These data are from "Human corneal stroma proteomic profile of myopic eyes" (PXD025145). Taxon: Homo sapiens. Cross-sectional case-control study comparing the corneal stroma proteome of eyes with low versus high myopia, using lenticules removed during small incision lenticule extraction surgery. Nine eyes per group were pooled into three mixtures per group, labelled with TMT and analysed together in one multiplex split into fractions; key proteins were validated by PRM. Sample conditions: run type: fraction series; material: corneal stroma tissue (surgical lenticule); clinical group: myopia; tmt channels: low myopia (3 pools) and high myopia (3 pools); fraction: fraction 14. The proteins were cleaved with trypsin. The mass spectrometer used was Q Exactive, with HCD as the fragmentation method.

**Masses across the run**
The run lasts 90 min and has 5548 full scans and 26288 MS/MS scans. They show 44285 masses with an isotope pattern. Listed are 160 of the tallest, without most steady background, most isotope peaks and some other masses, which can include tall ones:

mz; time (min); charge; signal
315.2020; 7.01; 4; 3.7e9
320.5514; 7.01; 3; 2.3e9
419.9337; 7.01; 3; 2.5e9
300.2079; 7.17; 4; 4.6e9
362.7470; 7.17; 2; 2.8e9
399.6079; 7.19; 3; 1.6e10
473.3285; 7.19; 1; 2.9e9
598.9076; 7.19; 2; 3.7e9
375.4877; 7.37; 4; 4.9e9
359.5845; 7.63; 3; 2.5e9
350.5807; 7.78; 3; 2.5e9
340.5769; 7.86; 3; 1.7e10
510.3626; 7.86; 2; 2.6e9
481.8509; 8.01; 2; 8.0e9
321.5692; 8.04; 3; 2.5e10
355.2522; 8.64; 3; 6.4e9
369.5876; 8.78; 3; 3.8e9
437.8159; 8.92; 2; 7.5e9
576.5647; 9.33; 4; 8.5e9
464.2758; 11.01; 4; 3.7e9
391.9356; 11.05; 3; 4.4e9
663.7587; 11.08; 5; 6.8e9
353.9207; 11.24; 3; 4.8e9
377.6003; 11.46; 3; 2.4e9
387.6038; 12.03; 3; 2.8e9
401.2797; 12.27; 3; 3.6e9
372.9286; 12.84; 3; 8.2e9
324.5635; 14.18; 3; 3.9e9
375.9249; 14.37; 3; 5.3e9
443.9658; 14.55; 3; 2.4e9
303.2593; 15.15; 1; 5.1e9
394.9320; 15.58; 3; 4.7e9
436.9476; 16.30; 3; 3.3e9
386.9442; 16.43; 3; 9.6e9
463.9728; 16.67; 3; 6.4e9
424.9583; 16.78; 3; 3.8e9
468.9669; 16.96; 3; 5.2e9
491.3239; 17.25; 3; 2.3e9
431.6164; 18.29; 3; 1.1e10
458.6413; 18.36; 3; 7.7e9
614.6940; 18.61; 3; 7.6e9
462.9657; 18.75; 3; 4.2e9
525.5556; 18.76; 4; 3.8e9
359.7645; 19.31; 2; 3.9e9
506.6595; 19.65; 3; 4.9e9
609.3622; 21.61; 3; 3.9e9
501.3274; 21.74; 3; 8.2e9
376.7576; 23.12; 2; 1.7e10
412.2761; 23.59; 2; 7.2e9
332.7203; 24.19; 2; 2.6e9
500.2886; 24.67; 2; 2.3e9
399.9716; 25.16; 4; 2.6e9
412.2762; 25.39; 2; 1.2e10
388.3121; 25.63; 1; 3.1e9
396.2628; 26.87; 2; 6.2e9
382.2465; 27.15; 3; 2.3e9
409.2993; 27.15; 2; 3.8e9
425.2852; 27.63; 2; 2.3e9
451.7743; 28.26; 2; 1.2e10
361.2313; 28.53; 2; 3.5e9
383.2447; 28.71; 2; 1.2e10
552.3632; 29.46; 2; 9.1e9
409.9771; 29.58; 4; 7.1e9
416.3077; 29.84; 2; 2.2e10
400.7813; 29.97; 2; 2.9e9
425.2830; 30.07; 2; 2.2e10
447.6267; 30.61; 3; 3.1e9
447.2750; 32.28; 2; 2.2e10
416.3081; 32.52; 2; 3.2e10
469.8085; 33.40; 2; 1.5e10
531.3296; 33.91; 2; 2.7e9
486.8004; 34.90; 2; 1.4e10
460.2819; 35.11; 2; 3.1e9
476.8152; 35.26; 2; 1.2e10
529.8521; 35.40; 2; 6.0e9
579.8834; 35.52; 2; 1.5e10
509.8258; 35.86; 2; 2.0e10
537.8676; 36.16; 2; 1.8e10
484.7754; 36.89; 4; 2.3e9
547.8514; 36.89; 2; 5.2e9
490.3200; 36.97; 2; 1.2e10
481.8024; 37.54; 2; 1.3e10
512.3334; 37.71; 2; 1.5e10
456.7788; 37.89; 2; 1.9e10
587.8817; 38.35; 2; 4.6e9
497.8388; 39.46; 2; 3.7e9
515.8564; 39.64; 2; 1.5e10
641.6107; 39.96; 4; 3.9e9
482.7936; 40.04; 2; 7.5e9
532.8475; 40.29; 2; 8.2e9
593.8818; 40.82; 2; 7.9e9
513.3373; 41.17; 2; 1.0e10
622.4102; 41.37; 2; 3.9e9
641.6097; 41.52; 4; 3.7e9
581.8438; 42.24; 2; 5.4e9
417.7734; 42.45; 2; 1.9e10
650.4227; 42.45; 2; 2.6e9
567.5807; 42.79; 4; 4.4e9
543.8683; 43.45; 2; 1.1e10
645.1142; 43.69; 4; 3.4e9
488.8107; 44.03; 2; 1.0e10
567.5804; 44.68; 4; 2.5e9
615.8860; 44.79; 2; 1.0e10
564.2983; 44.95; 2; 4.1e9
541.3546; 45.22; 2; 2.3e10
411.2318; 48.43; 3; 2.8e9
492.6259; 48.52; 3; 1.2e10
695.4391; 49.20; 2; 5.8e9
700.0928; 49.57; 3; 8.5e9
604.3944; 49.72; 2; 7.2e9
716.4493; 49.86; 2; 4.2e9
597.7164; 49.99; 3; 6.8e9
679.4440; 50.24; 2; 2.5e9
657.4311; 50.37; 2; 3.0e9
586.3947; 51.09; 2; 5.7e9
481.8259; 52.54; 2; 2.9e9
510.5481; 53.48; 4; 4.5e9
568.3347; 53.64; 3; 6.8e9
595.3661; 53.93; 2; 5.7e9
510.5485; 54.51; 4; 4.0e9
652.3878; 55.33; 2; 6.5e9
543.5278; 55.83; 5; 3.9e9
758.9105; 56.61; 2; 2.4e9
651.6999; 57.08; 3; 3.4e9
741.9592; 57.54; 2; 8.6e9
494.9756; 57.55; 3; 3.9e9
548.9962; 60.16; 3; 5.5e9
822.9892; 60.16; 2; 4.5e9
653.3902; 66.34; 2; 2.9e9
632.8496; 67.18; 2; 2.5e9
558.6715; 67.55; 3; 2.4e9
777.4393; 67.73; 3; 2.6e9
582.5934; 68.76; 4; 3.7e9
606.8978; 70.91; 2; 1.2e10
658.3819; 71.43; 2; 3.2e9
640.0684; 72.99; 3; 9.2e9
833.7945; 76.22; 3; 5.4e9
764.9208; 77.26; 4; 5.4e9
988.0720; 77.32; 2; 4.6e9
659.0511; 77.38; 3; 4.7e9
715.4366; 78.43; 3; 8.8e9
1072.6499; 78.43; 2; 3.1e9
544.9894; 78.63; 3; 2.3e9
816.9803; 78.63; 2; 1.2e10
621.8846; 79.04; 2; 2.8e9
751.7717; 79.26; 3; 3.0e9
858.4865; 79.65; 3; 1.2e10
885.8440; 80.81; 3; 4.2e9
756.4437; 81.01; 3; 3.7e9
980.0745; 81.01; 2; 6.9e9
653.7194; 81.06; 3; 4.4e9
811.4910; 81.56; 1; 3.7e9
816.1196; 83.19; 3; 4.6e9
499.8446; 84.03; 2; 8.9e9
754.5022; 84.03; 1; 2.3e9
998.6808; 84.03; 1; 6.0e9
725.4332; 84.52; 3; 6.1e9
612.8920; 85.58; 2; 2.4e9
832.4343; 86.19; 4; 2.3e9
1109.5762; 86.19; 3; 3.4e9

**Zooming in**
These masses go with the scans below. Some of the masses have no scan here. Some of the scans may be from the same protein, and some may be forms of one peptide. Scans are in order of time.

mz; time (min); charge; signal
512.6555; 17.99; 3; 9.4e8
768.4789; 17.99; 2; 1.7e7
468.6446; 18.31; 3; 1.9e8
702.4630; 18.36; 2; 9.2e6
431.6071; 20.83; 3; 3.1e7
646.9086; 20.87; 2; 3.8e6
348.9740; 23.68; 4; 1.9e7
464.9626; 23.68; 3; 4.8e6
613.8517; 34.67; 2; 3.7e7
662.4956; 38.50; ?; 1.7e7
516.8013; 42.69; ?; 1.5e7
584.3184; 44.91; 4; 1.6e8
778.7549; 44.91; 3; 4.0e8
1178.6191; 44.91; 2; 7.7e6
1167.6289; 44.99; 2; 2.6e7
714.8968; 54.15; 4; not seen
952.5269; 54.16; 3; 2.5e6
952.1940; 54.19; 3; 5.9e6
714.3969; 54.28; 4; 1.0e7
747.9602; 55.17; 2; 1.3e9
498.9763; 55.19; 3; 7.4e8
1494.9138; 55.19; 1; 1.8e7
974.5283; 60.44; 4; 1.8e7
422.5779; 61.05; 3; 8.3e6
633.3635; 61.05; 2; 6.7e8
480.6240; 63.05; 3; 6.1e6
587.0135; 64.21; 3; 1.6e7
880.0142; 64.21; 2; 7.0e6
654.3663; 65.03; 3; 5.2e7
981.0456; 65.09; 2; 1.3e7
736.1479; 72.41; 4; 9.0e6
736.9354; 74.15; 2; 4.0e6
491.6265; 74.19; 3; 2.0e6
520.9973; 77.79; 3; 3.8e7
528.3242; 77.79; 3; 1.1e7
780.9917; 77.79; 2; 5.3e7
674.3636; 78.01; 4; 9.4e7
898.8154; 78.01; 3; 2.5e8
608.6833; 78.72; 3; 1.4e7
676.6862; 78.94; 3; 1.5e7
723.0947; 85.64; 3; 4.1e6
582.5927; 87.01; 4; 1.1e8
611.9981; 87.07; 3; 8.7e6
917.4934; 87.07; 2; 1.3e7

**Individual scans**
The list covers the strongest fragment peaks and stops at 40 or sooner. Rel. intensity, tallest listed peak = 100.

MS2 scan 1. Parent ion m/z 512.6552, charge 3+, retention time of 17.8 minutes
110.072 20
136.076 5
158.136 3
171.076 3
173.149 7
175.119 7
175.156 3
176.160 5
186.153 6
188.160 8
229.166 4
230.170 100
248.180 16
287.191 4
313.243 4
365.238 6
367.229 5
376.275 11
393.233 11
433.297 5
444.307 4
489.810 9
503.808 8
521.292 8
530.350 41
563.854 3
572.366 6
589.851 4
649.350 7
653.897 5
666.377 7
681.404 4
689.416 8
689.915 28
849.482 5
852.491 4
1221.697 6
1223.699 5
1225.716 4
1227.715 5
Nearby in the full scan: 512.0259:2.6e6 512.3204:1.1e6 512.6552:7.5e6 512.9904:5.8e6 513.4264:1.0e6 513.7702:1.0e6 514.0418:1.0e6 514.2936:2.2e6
Suggested sequence: (tmt)-YQQK(tmt)PGK(tmt)
How sure: 99%
Next best: none
From: Immunoglobulin kappa light chain (P0DOX7) (or a close relative)
Peaks accounted for:
136.076: imm Y
230.170: intact tag
365.238: a1
376.275: y1
393.233: b1
433.297: y2
444.307: y4 2+
503.808: b4 2+
521.292: b2
530.350: y3
563.854: y6-NH3 2+
572.366: y6 2+
649.350: b3

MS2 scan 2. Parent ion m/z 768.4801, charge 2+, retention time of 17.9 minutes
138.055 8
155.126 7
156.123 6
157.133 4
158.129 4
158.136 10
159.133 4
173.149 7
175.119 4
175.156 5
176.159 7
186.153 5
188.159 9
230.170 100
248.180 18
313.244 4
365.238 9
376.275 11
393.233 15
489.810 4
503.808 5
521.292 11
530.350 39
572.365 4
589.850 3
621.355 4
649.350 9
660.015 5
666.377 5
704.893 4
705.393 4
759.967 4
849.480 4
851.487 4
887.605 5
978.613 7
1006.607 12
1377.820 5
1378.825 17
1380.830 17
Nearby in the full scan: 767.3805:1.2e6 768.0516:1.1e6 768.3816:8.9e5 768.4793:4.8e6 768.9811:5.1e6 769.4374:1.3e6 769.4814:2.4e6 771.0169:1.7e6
The same neutral mass as scan 1, in a different charge state and at about the same time. Recurring here: that scan's b1, b2, b3, b4 2+, y1, y3 and y6 2+.
Suggested sequence: (tmt)-YQQK(tmt)PGK(tmt)
How sure: 95%
Next best: none
From: Immunoglobulin kappa light chain (P0DOX7) (or a close relative)
Peaks accounted for:
230.170: intact tag
365.238: a1
376.275: y1
393.233: b1
503.808: b4 2+
521.292: b2
530.350: y3
572.365: y6 2+
621.355: a3
649.350: b3
759.967: p-NH3 2+
887.605: y4
978.613: a4
1006.607: b4

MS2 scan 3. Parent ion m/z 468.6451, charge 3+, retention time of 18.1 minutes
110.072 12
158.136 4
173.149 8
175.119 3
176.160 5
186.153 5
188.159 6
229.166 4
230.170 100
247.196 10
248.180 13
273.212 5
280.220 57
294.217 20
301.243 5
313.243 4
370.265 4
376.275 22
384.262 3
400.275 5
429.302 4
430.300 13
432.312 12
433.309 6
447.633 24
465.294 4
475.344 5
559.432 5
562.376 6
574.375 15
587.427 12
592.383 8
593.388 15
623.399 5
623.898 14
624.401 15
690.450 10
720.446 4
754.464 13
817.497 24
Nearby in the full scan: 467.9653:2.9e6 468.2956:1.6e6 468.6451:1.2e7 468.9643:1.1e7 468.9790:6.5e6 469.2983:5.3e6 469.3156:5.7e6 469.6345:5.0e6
Suggested sequence: (tmt)-K(tmt)PGTSVK(tmt)
How sure: 99%
Next best: none
From: Immunoglobulin heavy variable 1-58 (IGHV1-58, A0A0C4DH39)
Peaks accounted for:
230.170: intact tag
294.217: b1 2+
376.275: y1
465.294: b5 2+
475.344: y2
559.432: a1
562.376: y3
587.427: b1
720.446: y5
817.497: y6

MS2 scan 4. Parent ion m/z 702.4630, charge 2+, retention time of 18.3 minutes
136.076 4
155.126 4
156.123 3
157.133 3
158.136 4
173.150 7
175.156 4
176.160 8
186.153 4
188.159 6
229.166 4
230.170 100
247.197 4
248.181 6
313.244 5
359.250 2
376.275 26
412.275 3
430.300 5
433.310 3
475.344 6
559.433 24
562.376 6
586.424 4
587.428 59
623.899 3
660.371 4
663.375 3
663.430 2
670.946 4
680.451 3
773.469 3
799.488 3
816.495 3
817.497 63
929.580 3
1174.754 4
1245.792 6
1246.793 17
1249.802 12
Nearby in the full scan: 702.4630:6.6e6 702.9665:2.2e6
Same neutral mass as scan 3, in a different charge state and at about the same time. Recurring here: scan 3's b1, y1, y2, y3 and y6.
Suggested sequence: (tmt)-K(tmt)PGTSVK(tmt)
How sure: 99%
Next best: none
From: Immunoglobulin heavy variable 1-58 (IGHV1-58, A0A0C4DH39)
Peaks accounted for:
230.170: intact tag
359.250: y1-NH3
376.275: y1
475.344: y2
559.433: a1
562.376: y3
587.428: b1
663.430: y4
799.488: y6-H2O
817.497: y6
929.580: b5

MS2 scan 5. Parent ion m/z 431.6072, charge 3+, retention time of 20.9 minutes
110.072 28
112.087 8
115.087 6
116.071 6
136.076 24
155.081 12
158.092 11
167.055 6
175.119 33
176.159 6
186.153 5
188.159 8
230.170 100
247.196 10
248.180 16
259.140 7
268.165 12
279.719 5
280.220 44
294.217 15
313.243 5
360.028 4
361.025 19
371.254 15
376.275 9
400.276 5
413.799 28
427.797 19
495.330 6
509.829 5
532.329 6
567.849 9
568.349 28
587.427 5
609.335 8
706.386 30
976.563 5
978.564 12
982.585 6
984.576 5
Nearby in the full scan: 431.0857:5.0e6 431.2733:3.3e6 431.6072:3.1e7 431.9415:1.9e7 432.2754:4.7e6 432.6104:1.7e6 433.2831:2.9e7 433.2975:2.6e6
Suggested sequence: (tmt)-K(tmt)PGIYTR
How sure: 99%
Next best: none
From: Complement factor D (CFD, P00746) (or a close relative)
Peaks accounted for:
112.087: imm R-NH3
136.076: imm Y
158.092: y1-NH3
175.119: y1
230.170: intact tag
259.140: y2-NH3
268.165: int(PGI)
294.217: b1 2+
371.254: b3 2+
427.797: b4 2+
587.427: b1
609.335: y5
706.386: y6

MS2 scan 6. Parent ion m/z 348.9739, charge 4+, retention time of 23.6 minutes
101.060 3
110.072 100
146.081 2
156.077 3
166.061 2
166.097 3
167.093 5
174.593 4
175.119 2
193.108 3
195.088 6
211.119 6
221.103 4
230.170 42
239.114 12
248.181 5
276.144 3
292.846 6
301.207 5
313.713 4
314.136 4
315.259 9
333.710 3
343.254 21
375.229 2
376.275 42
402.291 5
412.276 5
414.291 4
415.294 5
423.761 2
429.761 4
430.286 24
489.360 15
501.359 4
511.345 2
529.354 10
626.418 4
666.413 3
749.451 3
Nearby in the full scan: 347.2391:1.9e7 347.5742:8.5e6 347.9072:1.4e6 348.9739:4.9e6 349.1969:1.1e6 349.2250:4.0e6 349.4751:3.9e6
Suggested sequence: (tmt)-LSVHTHLK(tmt)
How sure: 99%
Next best: none
From: WASH complex subunit 4 (WASHC4, Q2M389)
Peaks accounted for:
110.072: imm H
211.119: int(HT-CO)
221.103: int(HT-H2O)
230.170: intact tag
239.114: int(HT)
313.713: y3 2+
315.259: a1
333.710: b4 2+
343.254: b1
375.229: b5-H2O 2+
376.275: y1
402.291: a2
412.276: b2-H2O
423.761: y5-H2O 2+
430.286: b2
489.360: y2
501.359: a3
511.345: b3-H2O
529.354: b3
626.418: y3
666.413: b4
749.451: b5-H2O

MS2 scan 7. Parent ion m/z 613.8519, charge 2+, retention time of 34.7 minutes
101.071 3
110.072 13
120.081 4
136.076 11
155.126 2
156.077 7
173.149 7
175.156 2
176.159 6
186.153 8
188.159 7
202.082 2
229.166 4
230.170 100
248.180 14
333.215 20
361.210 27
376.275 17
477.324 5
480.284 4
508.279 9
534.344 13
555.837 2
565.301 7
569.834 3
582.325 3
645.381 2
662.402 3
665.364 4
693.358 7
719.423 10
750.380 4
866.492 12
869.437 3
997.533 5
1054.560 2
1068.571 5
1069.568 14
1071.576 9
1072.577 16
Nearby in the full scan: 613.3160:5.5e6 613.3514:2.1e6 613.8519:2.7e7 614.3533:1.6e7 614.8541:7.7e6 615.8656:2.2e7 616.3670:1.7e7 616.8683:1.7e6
Suggested sequence: (tmt)-MFGQGTK(tmt)
How sure: 99%
Next best: none
From: Immunoglobulin kappa light chain (P0DOX7)
Peaks accounted for:
101.071: imm Q
120.081: imm F
230.170: intact tag
333.215: a1
361.210: b1
376.275: y1
477.324: y2
480.284: a2
508.279: b2
534.344: y3
565.301: b3
645.381: y4-NH3
662.402: y4
665.364: a4
693.358: b4
719.423: y5
750.380: b5
866.492: y6

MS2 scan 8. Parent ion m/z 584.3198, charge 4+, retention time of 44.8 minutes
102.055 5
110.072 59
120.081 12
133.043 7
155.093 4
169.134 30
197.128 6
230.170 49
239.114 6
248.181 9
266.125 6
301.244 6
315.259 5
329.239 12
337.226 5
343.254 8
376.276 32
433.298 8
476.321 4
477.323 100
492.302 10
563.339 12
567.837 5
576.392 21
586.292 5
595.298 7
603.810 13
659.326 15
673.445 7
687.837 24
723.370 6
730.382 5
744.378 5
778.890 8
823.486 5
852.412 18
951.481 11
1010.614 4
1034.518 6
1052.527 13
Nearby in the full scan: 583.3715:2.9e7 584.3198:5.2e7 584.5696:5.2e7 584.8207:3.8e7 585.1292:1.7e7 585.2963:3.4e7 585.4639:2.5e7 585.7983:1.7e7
Suggested sequence: (tmt)-VYAC(cam)EVTHQGLSSPVTK(tmt)
How sure: 99%
Next best: none
From: Immunoglobulin kappa light chain (P0DOX7) (or a close relative)
Peaks accounted for:
102.055: imm E
110.072: imm H
133.043: imm C(cam)
169.134: int(PV-CO)
197.128: int(PV)
230.170: intact tag
239.114: int(TH)
266.125: int(HQ)
301.244: a1
329.239: b1
337.226: y4 2+
376.276: y1
477.323: y2
492.302: b2
563.339: b3
576.392: y3
586.292: b8-H2O 2+
595.298: b8 2+
659.326: b9 2+
673.445: y4
687.837: b10 2+
723.370: b4
744.378: b11 2+
778.890: b12-H2O 2+
852.412: b5
951.481: b6
1034.518: b7-H2O
1052.527: b7

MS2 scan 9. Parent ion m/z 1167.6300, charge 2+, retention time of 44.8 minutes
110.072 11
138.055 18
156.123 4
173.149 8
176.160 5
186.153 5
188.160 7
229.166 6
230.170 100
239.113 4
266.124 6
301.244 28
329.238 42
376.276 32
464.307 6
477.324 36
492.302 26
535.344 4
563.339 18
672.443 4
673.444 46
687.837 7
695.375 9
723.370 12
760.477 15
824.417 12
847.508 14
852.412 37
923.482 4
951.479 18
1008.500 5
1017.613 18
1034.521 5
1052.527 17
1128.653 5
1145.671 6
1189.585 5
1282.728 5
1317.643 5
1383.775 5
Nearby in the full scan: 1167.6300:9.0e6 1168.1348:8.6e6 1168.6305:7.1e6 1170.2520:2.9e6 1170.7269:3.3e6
Same neutral mass as scan 8, at another charge and at about the same time. The peaks in common include that scan's b4, b5, b6, b7, b10 2+, y1, y2 and y4.
Suggested sequence: (tmt)-VYAC(cam)EVTHQGLSSPVTK(tmt)
How sure: 99%
Next best: none
From: Immunoglobulin kappa light chain (P0DOX7) (or a close relative)
Peaks accounted for:
110.072: imm H
230.170: intact tag
239.113: int(TH)
266.124: int(HQ)
301.244: a1
329.238: b1
376.276: y1
464.307: a2
477.324: y2
492.302: b2
535.344: a3
563.339: b3
673.444: y4
687.837: b10 2+
695.375: a4
723.370: b4
760.477: y5
824.417: a5
847.508: y6
852.412: b5
923.482: a6
951.479: b6
1017.613: y8
1034.521: b7-H2O
1052.527: b7
1128.653: y9-NH3
1145.671: y9
1189.585: b8
1282.728: y10
1317.643: b9
1383.775: y11

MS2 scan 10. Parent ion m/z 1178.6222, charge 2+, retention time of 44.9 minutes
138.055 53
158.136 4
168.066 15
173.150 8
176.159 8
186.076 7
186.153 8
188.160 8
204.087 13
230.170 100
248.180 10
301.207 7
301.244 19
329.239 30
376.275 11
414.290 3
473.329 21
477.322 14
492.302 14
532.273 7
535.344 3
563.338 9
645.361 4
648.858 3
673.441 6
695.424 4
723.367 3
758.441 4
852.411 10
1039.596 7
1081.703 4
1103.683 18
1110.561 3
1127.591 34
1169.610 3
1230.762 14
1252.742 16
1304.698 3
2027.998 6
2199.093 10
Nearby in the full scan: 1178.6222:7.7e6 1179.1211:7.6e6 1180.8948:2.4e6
Suggested sequence: not identified

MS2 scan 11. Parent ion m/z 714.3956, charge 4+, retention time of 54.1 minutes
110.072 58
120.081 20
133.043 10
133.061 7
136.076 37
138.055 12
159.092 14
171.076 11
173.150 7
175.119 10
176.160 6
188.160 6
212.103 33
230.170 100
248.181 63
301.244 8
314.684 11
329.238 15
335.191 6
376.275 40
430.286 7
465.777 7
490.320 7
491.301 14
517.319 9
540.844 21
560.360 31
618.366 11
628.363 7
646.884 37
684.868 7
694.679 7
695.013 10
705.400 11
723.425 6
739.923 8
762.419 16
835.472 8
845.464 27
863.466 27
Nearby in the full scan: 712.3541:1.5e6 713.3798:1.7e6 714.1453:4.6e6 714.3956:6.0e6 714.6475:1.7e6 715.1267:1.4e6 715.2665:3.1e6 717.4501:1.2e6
Suggested sequence: (tmt)-VTSTSGTITSPNWPDK(tmt)YPSK(tmt) via the M+1 peak
How sure: 95%
Next best: none
From: Bone morphogenetic protein 1 (BMP1, P13497)
Peaks accounted for:
136.076: imm Y
159.092: imm W
212.103: int(PN)
230.170: intact tag
301.244: a1
329.238: b1
376.275: y1
430.286: b2
517.319: b3
540.844: y5 2+
560.360: y3
618.366: b4
646.884: y7 2+
705.400: b5
723.425: y4
739.923: y8 2+
762.419: b6
835.472: a7
845.464: y10 2+
863.466: b7

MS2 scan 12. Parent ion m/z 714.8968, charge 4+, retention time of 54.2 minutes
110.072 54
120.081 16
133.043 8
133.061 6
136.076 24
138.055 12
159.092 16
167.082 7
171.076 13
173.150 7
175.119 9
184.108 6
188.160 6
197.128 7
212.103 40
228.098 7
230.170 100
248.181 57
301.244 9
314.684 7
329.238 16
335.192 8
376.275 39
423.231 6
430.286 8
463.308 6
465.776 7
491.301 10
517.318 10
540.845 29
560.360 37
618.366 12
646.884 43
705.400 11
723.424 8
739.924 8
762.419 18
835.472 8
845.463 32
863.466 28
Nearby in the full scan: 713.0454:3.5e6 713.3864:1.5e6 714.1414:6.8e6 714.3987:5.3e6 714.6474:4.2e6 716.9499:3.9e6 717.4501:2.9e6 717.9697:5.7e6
Suggested sequence: (tmt)-VTSTSGTITSPNWPDK(tmt)YPSK(tmt) via the M+3 peak
How sure: 90%
Next best: (tmt)-VTSTSGTITSPN(deam)WPDK(tmt)YPSK(tmt) via the M+2 peak - 5%
The extra dalton could be deamidation or an isotope peak.
From: Bone morphogenetic protein 1 (BMP1, P13497)
Peaks accounted for, taking the likeliest candidate:
136.076: imm Y
159.092: imm W
184.108: int(PN-CO)
212.103: int(PN)
230.170: intact tag
301.244: a1
329.238: b1
376.275: y1
430.286: b2
463.308: y2
517.318: b3
540.845: y5 2+
560.360: y3
618.366: b4
646.884: y7 2+
705.400: b5
723.424: y4
739.924: y8 2+
762.419: b6
835.472: a7
863.466: b7

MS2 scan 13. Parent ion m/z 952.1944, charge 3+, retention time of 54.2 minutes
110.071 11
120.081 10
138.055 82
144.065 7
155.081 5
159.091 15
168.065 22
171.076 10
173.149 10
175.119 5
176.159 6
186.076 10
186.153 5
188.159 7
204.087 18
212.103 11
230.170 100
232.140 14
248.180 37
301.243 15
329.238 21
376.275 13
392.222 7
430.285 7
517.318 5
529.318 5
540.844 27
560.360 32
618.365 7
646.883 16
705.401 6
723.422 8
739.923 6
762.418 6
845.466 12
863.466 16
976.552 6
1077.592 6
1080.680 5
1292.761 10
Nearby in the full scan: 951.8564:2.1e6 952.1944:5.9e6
Suggested sequence: (tmt)-VTSTSGTITSPNWPDK(tmt)YPSK(tmt) via the M+1 peak
How sure: 99%
Next best: none
From: Bone morphogenetic protein 1 (BMP1, P13497)
Peaks accounted for:
159.091: imm W
230.170: intact tag
301.243: a1
329.238: b1
376.275: y1
430.285: b2
517.318: b3
540.844: y5 2+
560.360: y3
618.365: b4
646.883: y7 2+
705.401: b5
723.422: y4
739.923: y8 2+
762.418: b6
845.466: y10 2+
863.466: b7
976.552: b8
1077.592: b9
1080.680: y5
1292.761: y7

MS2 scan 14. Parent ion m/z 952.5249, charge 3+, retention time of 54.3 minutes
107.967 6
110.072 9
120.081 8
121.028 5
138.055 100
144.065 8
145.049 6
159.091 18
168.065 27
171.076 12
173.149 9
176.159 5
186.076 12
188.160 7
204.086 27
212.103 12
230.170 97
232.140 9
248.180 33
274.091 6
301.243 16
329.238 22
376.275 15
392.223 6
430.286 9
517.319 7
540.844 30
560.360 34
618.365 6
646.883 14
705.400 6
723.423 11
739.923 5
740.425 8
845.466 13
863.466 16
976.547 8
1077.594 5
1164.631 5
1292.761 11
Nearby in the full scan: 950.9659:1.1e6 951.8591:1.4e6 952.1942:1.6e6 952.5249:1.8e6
Suggested sequence: (tmt)-VTSTSGTITSPNWPDK(tmt)YPSK(tmt) via the M+2 peak
How sure: 95%
Next best: none
From: Bone morphogenetic protein 1 (BMP1, P13497)
Peaks accounted for:
159.091: imm W
230.170: intact tag
301.243: a1
329.238: b1
376.275: y1
430.286: b2
517.319: b3
540.844: y5 2+
560.360: y3
618.365: b4
646.883: y7 2+
705.400: b5
723.423: y4
739.923: y8 2+
740.425: y8 2+ 13C
845.466: y10 2+
863.466: b7
976.547: b8
1077.594: b9
1164.631: b10
1292.761: y7

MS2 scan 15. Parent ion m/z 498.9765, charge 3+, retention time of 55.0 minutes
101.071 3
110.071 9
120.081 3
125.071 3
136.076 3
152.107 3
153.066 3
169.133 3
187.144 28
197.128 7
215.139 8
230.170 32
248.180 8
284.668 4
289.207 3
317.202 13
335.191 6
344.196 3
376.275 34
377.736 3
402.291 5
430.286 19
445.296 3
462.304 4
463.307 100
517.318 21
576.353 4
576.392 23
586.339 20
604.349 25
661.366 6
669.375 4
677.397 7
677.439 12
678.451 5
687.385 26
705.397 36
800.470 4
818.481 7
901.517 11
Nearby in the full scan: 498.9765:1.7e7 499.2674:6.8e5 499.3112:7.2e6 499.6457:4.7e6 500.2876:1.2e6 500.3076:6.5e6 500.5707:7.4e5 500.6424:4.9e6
Suggested sequence: (tmt)-SLSSTLTLSK(tmt)
How sure: 99%
Next best: none
From: Immunoglobulin kappa light chain (P0DOX7) (or a close relative)
Peaks accounted for:
187.144: int(TL-CO)
197.128: int(TL-H2O)
215.139: int(TL)
230.170: intact tag
289.207: a1
317.202: b1
376.275: y1
402.291: a2
430.286: b2
445.296: y2-H2O
463.307: y2
517.318: b3
576.353: a4
576.392: y3
586.339: b4-H2O
604.349: b4
677.397: a5
677.439: y4
687.385: b5-H2O
705.397: b5
800.470: b6-H2O
818.481: b6
901.517: b7-H2O

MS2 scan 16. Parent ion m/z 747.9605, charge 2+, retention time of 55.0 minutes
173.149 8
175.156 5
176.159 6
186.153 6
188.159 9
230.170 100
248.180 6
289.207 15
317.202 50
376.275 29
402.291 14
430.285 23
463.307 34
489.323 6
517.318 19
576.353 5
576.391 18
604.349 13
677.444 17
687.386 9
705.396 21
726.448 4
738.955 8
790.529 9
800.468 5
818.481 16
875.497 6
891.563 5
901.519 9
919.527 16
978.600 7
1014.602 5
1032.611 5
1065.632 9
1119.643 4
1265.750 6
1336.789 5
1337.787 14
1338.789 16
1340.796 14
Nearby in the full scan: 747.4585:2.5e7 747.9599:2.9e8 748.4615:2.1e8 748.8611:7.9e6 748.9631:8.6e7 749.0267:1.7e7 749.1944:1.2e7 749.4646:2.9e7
Same neutral mass as scan 15, in a different charge state and at about the same time. Recurring here: scan 15's b3, b4, b5, b6, y1, y2, y3 and y4.
Suggested sequence: (tmt)-SLSSTLTLSK(tmt)
How sure: 99%
Next best: none
From: Immunoglobulin kappa light chain (P0DOX7) (or a close relative)
Peaks accounted for:
230.170: intact tag
289.207: a1
317.202: b1
376.275: y1
402.291: a2
430.285: b2
463.307: y2
489.323: a3
517.318: b3
576.353: a4
576.391: y3
604.349: b4
677.444: y4
687.386: b5-H2O
705.396: b5
738.955: p-H2O 2+
790.529: y5
800.468: b6-H2O
818.481: b6
891.563: y6
901.519: b7-H2O
919.527: b7
978.600: y7
1014.602: b8-H2O
1032.611: b8
1065.632: y8
1119.643: b9

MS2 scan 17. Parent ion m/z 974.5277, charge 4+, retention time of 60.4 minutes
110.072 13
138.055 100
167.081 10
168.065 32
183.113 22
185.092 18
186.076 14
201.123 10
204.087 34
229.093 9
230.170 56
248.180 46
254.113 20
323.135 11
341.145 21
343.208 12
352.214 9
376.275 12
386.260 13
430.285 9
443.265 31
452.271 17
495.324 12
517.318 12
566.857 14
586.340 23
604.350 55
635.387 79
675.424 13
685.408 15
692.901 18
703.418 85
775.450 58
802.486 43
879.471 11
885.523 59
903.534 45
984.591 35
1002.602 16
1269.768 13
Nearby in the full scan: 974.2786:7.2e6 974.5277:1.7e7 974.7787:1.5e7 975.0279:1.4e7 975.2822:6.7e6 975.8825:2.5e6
Suggested sequence: (tmt)-LQDVTVLSLSC(cam)LYAGVSVATC(cam)M(ox)AILHVGSAQQVR via the M+3 peak
How sure: 50%
Next best: (tmt)-LSSSVSAM(ox)RVLNTGSDVEEAVADALLLGDIRTK(tmt) via the M+3 peak - 15%; none of these - 35%
More than one sequence is compatible with the scan.
From: E3 ubiquitin-protein ligase UBR4 (UBR4, Q5T4S7), if the peptide is right
Peaks accounted for, taking the likeliest candidate:
110.072: imm H
230.170: intact tag
586.340: b3
604.350: y11 2+
685.408: b4
885.523: b6

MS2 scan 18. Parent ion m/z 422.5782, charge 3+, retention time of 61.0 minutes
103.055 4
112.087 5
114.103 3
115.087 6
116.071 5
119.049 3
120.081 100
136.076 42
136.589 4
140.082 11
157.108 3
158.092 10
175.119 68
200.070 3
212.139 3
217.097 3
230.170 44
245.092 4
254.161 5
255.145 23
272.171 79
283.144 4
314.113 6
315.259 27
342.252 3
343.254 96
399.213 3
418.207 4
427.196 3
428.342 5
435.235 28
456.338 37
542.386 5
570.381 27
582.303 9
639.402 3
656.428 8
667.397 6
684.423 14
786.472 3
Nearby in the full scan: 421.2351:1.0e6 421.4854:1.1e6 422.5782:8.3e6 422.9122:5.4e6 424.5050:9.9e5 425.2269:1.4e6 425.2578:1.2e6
Suggested sequence: (tmt)-LLNNFYPR
How sure: 99%
Next best: none
From: Immunoglobulin kappa light chain (P0DOX7) (or a close relative)
Peaks accounted for:
112.087: imm R-NH3
120.081: imm F
136.076: imm Y
136.589: y2 2+
157.108: y1-H2O
158.092: y1-NH3
175.119: y1
230.170: intact tag
254.161: y2-H2O
255.145: y2-NH3
272.171: y2
283.144: y4-NH3 2+
315.259: a1
343.254: b1
418.207: y3-NH3
428.342: a2
435.235: y3
456.338: b2
542.386: a3
570.381: b3
582.303: y4
656.428: a4
667.397: b4-NH3
684.423: b4

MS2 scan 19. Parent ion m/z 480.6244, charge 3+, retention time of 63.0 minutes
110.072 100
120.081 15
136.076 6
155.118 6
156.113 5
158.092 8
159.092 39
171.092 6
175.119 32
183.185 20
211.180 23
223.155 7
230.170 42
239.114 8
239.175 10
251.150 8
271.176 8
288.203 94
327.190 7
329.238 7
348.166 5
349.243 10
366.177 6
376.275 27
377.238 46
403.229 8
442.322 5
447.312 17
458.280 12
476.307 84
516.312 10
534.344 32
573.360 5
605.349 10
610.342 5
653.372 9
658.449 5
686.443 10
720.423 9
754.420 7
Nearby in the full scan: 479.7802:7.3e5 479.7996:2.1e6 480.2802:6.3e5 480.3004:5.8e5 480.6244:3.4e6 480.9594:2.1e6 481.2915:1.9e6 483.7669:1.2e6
Suggested sequence: (tmt)-FVPLTHLDLR
How sure: 99%
Next best: none
From: SLIT and NTRK-like protein 5 (SLITRK5, O94991) (or a close relative)
Peaks accounted for:
110.072: imm H
120.081: imm F
158.092: y1-NH3
175.119: y1
223.155: int(HL-CO)
230.170: intact tag
239.114: int(TH)
251.150: int(HL)
271.176: y2-NH3
288.203: y2
327.190: y5 2+
349.243: a1
366.177: int(HLD)
377.238: b1
403.229: y3
476.307: b2
516.312: y4
573.360: b3
653.372: y5
658.449: a4
686.443: b4
754.420: y6

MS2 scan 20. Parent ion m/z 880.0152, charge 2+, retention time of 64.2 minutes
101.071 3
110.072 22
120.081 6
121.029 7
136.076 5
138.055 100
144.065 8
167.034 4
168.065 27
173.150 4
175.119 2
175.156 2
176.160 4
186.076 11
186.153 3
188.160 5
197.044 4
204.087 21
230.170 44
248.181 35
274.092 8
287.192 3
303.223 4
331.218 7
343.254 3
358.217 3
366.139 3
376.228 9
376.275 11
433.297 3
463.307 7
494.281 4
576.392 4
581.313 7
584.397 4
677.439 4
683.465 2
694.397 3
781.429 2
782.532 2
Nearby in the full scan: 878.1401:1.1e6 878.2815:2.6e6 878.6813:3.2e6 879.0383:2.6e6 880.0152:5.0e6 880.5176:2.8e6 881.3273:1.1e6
Relative to scan 15, this peptide measures about 264.11 Da heavier. The peaks in common include that scan's y1, y2, y3 and y4. Moved by the same mass: that scan's b1 to 581.313 (b3 here), b2 to 694.397 (b4 here), b3 to 781.429 (b5 here).
Suggested sequence: (tmt)-TYSLSSTLTLSK(tmt)
How sure: 90%
Next best: none
From: Immunoglobulin kappa light chain (P0DOX7) (or a close relative)
Peaks accounted for:
136.076: imm Y
230.170: intact tag
303.223: a1
331.218: b1
376.275: y1
463.307: y2
494.281: b2
576.392: y3
581.313: b3
677.439: y4
694.397: b4
781.429: b5

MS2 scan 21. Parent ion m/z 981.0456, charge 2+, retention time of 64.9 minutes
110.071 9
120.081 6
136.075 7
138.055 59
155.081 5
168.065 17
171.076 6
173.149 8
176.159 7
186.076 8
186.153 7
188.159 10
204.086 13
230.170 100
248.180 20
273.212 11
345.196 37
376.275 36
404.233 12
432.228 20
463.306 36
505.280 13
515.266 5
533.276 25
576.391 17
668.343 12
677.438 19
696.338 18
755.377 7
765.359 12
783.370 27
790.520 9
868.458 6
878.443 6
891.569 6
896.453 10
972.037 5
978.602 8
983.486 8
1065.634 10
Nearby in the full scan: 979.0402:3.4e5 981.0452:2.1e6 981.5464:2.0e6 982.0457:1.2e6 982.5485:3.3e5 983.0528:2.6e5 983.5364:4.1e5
Relative to scan 20, the neutral mass is about 202.06 Da heavier. Recurring here: scan 20's y1, y2, y3 and y4. Shifted by that mass: scan 20's b1 to 533.276 (b3 here), b2 to 696.338 (b4 here), b3 to 783.370 (b5 here), b4 to 896.453 (b6 here), b5 to 983.486 (b7 here).
Suggested sequence: (tmt)-DSTYSLSSTLTLSK(tmt)
How sure: 99%
Next best: none
From: Immunoglobulin kappa light chain (P0DOX7) (or a close relative)
Peaks accounted for:
136.075: imm Y
230.170: intact tag
345.196: b1
376.275: y1
404.233: a2
432.228: b2
463.306: y2
505.280: a3
515.266: b3-H2O
533.276: b3
576.391: y3
668.343: a4
677.438: y4
696.338: b4
755.377: a5
765.359: b5-H2O
783.370: b5
790.520: y5
868.458: a6
878.443: b6-H2O
891.569: y6
896.453: b6
972.037: p-H2O 2+
978.602: y7
983.486: b7
1065.634: y8

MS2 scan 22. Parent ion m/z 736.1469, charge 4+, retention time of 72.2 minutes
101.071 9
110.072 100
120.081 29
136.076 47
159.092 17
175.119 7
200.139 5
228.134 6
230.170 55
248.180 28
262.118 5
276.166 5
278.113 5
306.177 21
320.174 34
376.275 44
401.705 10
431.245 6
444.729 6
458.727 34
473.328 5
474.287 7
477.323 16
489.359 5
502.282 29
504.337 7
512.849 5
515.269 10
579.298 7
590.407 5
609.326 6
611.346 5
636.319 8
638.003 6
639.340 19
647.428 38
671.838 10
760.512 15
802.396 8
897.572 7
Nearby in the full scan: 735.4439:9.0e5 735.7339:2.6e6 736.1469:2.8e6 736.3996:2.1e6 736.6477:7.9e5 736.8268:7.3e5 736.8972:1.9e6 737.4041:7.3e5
Suggested sequence: (tmt)-SNAHYNLQNAFNLAEQHLGLTK(tmt)
How sure: 99%
Next best: none
From: Spectrin beta chain, non-erythrocytic 1 (SPTBN1, Q01082)
Peaks accounted for:
101.071: imm Q
110.072: imm H
120.081: imm F
136.076: imm Y
200.139: int(NL-CO)
228.134: int(NL)
230.170: intact tag
262.118: int(FN)
278.113: int(YN)
320.174: b4 2+
376.275: y1
401.705: b5 2+
431.245: b2
458.727: b6 2+
474.287: a3
477.323: y2
502.282: b3
515.269: b7 2+
579.298: b8 2+
590.407: y3
611.346: a4
636.319: b9 2+
639.340: b4
647.428: y4
671.838: b10 2+
760.512: y5
802.396: b5
897.572: y6

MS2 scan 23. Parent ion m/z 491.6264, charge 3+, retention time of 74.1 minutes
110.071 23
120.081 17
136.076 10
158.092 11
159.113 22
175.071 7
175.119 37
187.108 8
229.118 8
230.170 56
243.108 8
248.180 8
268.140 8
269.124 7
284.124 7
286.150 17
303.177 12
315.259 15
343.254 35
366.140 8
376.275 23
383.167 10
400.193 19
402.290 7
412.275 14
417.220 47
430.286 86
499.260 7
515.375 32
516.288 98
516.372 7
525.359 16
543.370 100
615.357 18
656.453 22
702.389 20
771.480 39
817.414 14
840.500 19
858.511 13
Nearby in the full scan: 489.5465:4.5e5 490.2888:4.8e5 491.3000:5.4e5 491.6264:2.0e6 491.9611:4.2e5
Suggested sequence: (tmt)-LSLLDSVVNQR
How sure: 99%
Next best: none
From: Nesprin-1 (SYNE1, Q8NF91)
Peaks accounted for:
158.092: y1-NH3
159.113: int(SV-CO)
175.119: y1
187.108: int(SV)
229.118: int(LD)
230.170: intact tag
243.108: int(NQ)
286.150: y2-NH3
303.177: y2
315.259: a1
343.254: b1
400.193: y3-NH3
402.290: a2
412.275: b2-H2O
417.220: y3
430.286: b2
499.260: y4-NH3
515.375: a3
516.288: y4
525.359: b3-H2O
543.370: b3
615.357: y5
656.453: b4
702.389: y6
771.480: b5
817.414: y7
840.500: b6-H2O
858.511: b6

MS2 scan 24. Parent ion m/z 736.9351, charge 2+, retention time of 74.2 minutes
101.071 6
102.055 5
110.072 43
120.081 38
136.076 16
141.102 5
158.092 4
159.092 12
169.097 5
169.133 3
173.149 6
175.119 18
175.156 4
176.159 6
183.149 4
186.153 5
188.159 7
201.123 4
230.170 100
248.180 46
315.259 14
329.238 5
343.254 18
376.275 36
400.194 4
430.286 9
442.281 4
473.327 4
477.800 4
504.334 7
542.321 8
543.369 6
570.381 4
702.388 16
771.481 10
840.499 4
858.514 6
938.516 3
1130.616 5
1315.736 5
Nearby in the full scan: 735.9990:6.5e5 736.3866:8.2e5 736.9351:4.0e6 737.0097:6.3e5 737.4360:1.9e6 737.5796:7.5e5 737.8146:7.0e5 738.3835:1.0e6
The same neutral mass as scan 23, in a different charge state and at about the same time. Recurring here: that scan's b1, b2, b3, b5, b6, y1 and y6.
Suggested sequence: (tmt)-LSLLDSVVNQR
How sure: 99%
Next best: none
From: Nesprin-1 (SYNE1, Q8NF91)
Peaks accounted for:
101.071: imm Q
158.092: y1-NH3
175.119: y1
230.170: intact tag
315.259: a1
343.254: b1
400.194: y3-NH3
430.286: b2
543.369: b3
702.388: y6
771.481: b5
840.499: b6-H2O
858.514: b6
1130.616: y10

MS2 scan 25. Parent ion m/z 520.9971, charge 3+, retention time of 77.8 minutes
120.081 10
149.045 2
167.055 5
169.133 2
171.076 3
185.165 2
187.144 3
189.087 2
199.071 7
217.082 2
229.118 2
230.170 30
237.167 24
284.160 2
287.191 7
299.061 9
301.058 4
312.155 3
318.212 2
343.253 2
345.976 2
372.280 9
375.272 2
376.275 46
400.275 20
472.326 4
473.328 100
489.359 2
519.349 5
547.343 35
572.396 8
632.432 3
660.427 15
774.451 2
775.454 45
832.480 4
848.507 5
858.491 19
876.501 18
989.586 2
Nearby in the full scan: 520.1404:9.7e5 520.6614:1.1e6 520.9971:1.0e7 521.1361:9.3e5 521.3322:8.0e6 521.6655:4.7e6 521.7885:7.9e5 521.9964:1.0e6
Suggested sequence: (tmt)-GIFLDTIVPK(tmt)
How sure: 99%
Next best: none
From: Bone morphogenetic protein 1 (BMP1, P13497)
Peaks accounted for:
120.081: imm F
189.087: int(DT-CO)
199.071: int(DT-H2O)
217.082: int(DT)
229.118: int(LD)
230.170: intact tag
237.167: y2 2+
287.191: b1
372.280: a2
376.275: y1
400.275: b2
473.328: y2
519.349: a3
547.343: b3
572.396: y3
632.432: a4
660.427: b4
775.454: b5
848.507: a6
858.491: b6-H2O
876.501: b6
989.586: b7

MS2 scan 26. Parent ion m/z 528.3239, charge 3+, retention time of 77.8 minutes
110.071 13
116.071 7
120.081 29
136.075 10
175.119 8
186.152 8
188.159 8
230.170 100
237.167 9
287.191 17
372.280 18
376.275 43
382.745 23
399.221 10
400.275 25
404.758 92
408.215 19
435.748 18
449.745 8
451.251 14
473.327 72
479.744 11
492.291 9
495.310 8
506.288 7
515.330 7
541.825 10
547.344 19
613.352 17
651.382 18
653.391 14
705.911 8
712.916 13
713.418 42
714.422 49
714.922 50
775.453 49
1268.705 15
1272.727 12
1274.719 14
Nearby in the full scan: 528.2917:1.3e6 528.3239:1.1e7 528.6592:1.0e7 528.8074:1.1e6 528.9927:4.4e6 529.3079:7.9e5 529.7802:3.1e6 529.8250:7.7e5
Suggested sequence: unassigned

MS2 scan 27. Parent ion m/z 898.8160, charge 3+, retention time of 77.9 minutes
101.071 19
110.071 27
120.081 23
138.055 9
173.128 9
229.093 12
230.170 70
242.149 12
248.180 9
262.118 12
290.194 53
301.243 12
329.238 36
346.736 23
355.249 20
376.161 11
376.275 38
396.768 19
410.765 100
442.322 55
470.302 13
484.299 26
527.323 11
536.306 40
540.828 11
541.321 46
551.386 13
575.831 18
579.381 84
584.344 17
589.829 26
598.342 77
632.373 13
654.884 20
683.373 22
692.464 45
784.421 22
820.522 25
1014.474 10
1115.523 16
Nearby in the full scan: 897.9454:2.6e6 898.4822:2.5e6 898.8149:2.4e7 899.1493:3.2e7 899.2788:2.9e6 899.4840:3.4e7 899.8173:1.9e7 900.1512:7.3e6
Suggested sequence: (tmt)-VIHLQFNNIASITDDTFC(cam)K(tmt)
How sure: 99%
Next best: none
From: Mimecan (OGN, P20774)
Peaks accounted for:
101.071: imm Q
110.071: imm H
120.081: imm F
229.093: int(NN)
230.170: intact tag
242.149: int(LQ)
262.118: int(FN)
290.194: b3 2+
301.243: a1
329.238: b1
346.736: b4 2+
376.161: int(FNN)
376.275: y1
410.765: b5 2+
442.322: b2
484.299: b6 2+
536.306: y2
541.321: b7 2+
551.386: a3
579.381: b3
589.829: b8-NH3 2+
598.342: b8 2+
654.884: b9 2+
683.373: y3
692.464: b4
784.421: y4
820.522: b5
1014.474: y6
1115.523: y7

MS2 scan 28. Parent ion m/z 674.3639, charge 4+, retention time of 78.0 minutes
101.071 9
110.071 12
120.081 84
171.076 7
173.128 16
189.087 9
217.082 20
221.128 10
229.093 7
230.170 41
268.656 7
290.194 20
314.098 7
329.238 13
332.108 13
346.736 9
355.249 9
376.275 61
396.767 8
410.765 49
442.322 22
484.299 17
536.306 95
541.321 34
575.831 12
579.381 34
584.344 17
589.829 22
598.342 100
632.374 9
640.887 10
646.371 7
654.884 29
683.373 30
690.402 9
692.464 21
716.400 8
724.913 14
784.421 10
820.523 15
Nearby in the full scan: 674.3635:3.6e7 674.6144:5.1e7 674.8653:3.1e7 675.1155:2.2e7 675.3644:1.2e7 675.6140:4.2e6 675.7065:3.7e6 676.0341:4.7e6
Same neutral mass as scan 27, at another charge and at about the same time. Recurring here: that scan's b6 2+, b7 2+, b8 2+, b9 2+, y1, y2, y3 and y4.
Suggested sequence: (tmt)-VIHLQFNNIASITDDTFC(cam)K(tmt)
How sure: 99%
Next best: none
From: Mimecan (OGN, P20774)
Peaks accounted for:
101.071: imm Q
110.071: imm H
120.081: imm F
189.087: int(TD-CO)
217.082: int(TD)
229.093: int(NN)
230.170: intact tag
268.656: y2 2+
290.194: b3 2+
314.098: int(TDD-H2O)
329.238: b1
332.108: int(TDD)
346.736: b4 2+
376.275: y1
410.765: b5 2+
442.322: b2
484.299: b6 2+
536.306: y2
541.321: b7 2+
579.381: b3
589.829: b8-NH3 2+
598.342: b8 2+
646.371: b9-NH3 2+
654.884: b9 2+
683.373: y3
690.402: b10 2+
692.464: b4
724.913: b11-H2O 2+
784.421: y4
820.523: b5

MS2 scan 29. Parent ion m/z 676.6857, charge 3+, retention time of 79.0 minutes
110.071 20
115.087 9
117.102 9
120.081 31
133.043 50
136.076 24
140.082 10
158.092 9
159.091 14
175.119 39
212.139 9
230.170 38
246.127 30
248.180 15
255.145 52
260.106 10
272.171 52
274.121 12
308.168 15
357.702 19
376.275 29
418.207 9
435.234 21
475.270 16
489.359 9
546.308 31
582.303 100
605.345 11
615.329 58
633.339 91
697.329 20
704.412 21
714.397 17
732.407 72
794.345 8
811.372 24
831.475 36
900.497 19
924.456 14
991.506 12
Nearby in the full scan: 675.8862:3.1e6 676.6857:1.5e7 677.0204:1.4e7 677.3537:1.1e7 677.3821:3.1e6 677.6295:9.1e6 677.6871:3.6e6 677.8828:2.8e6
Compared with scan 18, the neutral mass is about 762.32 Da heavier. Shared peaks include scan 18's y1, y2, y3 and y4.
Suggested sequence: (tmt)-SGTASVVC(cam)LLNN(deam)FYPR
How sure: 99%
Next best: none
From: Immunoglobulin kappa light chain (P0DOX7) (or a close relative)
Peaks accounted for:
120.081: imm F
133.043: imm C(cam)
136.076: imm Y
158.092: y1-NH3
175.119: y1
230.170: intact tag
246.127: int(C(cam)L-CO)
255.145: y2-NH3
260.106: int(VC(cam))
272.171: y2
274.121: int(C(cam)L)
418.207: y3-NH3
435.234: y3
475.270: b3
546.308: b4
582.303: y4
605.345: a5
615.329: b5-H2O
633.339: b5
697.329: y5
704.412: a6
714.397: b6-H2O
732.407: b6
794.345: y6-NH3
811.372: y6
831.475: b7
924.456: y7
991.506: b8

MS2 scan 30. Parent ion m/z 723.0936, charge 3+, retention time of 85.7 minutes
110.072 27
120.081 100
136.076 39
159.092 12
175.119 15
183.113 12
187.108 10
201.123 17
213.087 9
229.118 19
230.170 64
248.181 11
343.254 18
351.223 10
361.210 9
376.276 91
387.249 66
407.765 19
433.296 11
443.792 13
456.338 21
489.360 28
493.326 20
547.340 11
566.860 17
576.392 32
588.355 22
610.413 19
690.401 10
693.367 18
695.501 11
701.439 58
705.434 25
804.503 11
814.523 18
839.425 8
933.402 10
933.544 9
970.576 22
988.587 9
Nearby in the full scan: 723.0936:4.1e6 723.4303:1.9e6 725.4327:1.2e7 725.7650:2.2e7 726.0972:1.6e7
Suggested sequence: (tmt)-SLTGLLSSFVEVESIK(tmt)
How sure: 98%
Next best: none
From: E3 ubiquitin-protein ligase UBR4 (UBR4, Q5T4S7)
Peaks accounted for:
120.081: imm F
183.113: int(LS-H2O)
201.123: int(LS)
229.118: int(VE)
230.170: intact tag
376.276: y1
489.360: y2
576.392: y3
588.355: b4
701.439: b5
705.434: y4
804.503: y5
814.523: b6
933.544: y6
970.576: b8-H2O
988.587: b8

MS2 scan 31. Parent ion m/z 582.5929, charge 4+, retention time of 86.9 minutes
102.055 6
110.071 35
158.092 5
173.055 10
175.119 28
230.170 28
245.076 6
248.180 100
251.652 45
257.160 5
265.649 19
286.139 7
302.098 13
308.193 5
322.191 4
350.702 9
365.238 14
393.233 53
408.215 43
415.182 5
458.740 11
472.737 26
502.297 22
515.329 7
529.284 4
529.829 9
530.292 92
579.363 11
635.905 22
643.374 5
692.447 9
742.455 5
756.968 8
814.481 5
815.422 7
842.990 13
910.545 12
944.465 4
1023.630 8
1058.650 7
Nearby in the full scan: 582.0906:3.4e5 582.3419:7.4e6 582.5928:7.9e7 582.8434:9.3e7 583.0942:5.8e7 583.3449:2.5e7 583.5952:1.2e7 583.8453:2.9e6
Suggested sequence: no confident match

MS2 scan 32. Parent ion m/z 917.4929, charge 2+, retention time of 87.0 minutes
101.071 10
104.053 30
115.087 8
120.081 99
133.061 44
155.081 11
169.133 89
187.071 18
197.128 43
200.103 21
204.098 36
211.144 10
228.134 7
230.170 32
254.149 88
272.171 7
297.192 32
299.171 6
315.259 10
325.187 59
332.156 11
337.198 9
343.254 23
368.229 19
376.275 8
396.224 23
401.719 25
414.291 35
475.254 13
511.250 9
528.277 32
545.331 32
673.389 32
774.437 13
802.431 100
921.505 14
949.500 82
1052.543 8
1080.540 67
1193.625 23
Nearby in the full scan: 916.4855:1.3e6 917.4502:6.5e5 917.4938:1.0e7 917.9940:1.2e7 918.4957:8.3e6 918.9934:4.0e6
Suggested sequence: (tmt)-LAMQEFMILPVGAAN
How sure: 99%
Next best: none
From: Alpha-enolase (ENO1, P06733)
Peaks accounted for:
101.071: imm Q
104.053: imm M
120.081: imm F
133.061: y1
169.133: int(PV-CO)
187.071: y2-NH3
197.128: int(PV)
200.103: int(GAA)
204.098: y2
211.144: int(LP)
228.134: int(VGA)
230.170: intact tag
254.149: int(PVG)
299.171: int(VGAA)
315.259: a1
325.187: int(PVGA)
332.156: y4
343.254: b1
396.224: int(PVGAA)
414.291: b2
511.250: y6-NH3
528.277: y6
545.331: b3
673.389: b4
774.437: a5
802.431: b5
921.505: a6
949.500: b6
1052.543: a7
1080.540: b7
1193.625: b8

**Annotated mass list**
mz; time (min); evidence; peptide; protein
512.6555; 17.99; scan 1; (tmt)-YQQK(tmt)PGK(tmt); Immunoglobulin kappa light chain (P0DOX7) (or a close relative)
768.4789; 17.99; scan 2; (tmt)-YQQK(tmt)PGK(tmt); Immunoglobulin kappa light chain (P0DOX7) (or a close relative)
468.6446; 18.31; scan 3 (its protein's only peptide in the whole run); (tmt)-K(tmt)PGTSVK(tmt); IGHV1-58 (rests on one peptide)
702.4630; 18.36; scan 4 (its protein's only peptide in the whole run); (tmt)-K(tmt)PGTSVK(tmt); IGHV1-58 (rests on one peptide)
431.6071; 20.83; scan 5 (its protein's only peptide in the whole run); (tmt)-K(tmt)PGIYTR; CFD (or a close relative) (rests on one peptide)
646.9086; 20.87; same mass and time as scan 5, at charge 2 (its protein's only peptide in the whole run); (tmt)-K(tmt)PGIYTR; CFD (or a close relative) (rests on one peptide)
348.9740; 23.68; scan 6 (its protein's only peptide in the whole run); (tmt)-LSVHTHLK(tmt); WASHC4 (rests on one peptide)
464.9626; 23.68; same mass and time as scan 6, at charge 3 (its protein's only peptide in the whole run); (tmt)-LSVHTHLK(tmt); WASHC4 (rests on one peptide)
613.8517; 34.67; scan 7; (tmt)-MFGQGTK(tmt); Immunoglobulin kappa light chain (P0DOX7)
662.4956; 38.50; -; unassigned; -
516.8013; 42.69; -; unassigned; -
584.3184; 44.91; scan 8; (tmt)-VYAC(cam)EVTHQGLSSPVTK(tmt); Immunoglobulin kappa light chain (P0DOX7) (or a close relative)
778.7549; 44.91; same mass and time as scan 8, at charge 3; (tmt)-VYAC(cam)EVTHQGLSSPVTK(tmt); Immunoglobulin kappa light chain (P0DOX7) (or a close relative)
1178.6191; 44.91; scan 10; unassigned; -
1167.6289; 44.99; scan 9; (tmt)-VYAC(cam)EVTHQGLSSPVTK(tmt); Immunoglobulin kappa light chain (P0DOX7) (or a close relative)
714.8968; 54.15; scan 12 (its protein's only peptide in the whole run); (tmt)-VTSTSGTITSPNWPDK(tmt)YPSK(tmt) via the M+3 peak; BMP1 (rests on one peptide)
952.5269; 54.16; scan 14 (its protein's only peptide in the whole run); (tmt)-VTSTSGTITSPNWPDK(tmt)YPSK(tmt) via the M+2 peak; BMP1 (rests on one peptide)
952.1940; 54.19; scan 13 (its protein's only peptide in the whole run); (tmt)-VTSTSGTITSPNWPDK(tmt)YPSK(tmt) via the M+1 peak; BMP1 (rests on one peptide)
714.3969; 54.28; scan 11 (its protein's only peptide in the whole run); (tmt)-VTSTSGTITSPNWPDK(tmt)YPSK(tmt) via the M+1 peak; BMP1 (rests on one peptide)
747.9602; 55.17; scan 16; (tmt)-SLSSTLTLSK(tmt); Immunoglobulin kappa light chain (P0DOX7) (or a close relative)
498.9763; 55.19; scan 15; (tmt)-SLSSTLTLSK(tmt); Immunoglobulin kappa light chain (P0DOX7) (or a close relative)
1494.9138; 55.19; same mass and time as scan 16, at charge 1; (tmt)-SLSSTLTLSK(tmt); Immunoglobulin kappa light chain (P0DOX7) (or a close relative)
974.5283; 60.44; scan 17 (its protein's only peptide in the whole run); (tmt)-LQDVTVLSLSC(cam)LYAGVSVATC(cam)M(ox)AILHVGSAQQVR via the M+3 peak (only a guess); UBR4, if the peptide is right (rests on one peptide)
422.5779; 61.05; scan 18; (tmt)-LLNNFYPR; Immunoglobulin kappa light chain (P0DOX7) (or a close relative)
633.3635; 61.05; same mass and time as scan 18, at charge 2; (tmt)-LLNNFYPR; Immunoglobulin kappa light chain (P0DOX7) (or a close relative)
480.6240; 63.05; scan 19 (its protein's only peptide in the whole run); (tmt)-FVPLTHLDLR; SLITRK5 (or a close relative) (rests on one peptide)
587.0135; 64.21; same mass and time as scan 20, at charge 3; (tmt)-TYSLSSTLTLSK(tmt); Immunoglobulin kappa light chain (P0DOX7) (or a close relative)
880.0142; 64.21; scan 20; (tmt)-TYSLSSTLTLSK(tmt); Immunoglobulin kappa light chain (P0DOX7) (or a close relative)
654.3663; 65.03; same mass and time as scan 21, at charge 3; (tmt)-DSTYSLSSTLTLSK(tmt); Immunoglobulin kappa light chain (P0DOX7) (or a close relative)
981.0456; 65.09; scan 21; (tmt)-DSTYSLSSTLTLSK(tmt); Immunoglobulin kappa light chain (P0DOX7) (or a close relative)
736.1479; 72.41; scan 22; (tmt)-SNAHYNLQNAFNLAEQHLGLTK(tmt); SPTBN1
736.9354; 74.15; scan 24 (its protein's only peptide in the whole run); (tmt)-LSLLDSVVNQR; SYNE1 (rests on one peptide)
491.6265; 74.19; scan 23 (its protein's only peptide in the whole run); (tmt)-LSLLDSVVNQR; SYNE1 (rests on one peptide)
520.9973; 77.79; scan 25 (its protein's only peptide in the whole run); (tmt)-GIFLDTIVPK(tmt); BMP1 (rests on one peptide)
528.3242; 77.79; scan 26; unassigned; -
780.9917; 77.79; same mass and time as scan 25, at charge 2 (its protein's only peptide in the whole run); (tmt)-GIFLDTIVPK(tmt); BMP1 (rests on one peptide)
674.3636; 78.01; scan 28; (tmt)-VIHLQFNNIASITDDTFC(cam)K(tmt); OGN
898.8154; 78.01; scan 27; (tmt)-VIHLQFNNIASITDDTFC(cam)K(tmt); OGN
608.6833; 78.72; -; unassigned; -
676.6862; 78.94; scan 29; (tmt)-SGTASVVC(cam)LLNN(deam)FYPR; Immunoglobulin kappa light chain (P0DOX7) (or a close relative)
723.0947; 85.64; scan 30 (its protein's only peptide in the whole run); (tmt)-SLTGLLSSFVEVESIK(tmt); UBR4 (rests on one peptide)
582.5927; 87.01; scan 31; unassigned; -
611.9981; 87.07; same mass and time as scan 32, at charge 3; (tmt)-LAMQEFMILPVGAAN; ENO1
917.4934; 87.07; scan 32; (tmt)-LAMQEFMILPVGAAN; ENO1

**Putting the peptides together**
- Scans 1, 2, 7, 8, 9, 15, 16, 18, 20, 21 and 29: 8 peptides of Immunoglobulin kappa light chain (P0DOX7). These scans cover residues 36-42, 97-103, 127-142, 170-183 and 191-207 of its 214 residues. 7 of the peptides could also come from a close relative.
- Scans 11, 12, 13, 14 and 25: 2 peptides of Bone morphogenetic protein 1 (BMP1, P13497). These scans cover residues 280-289 and 751-770 of its 986 residues.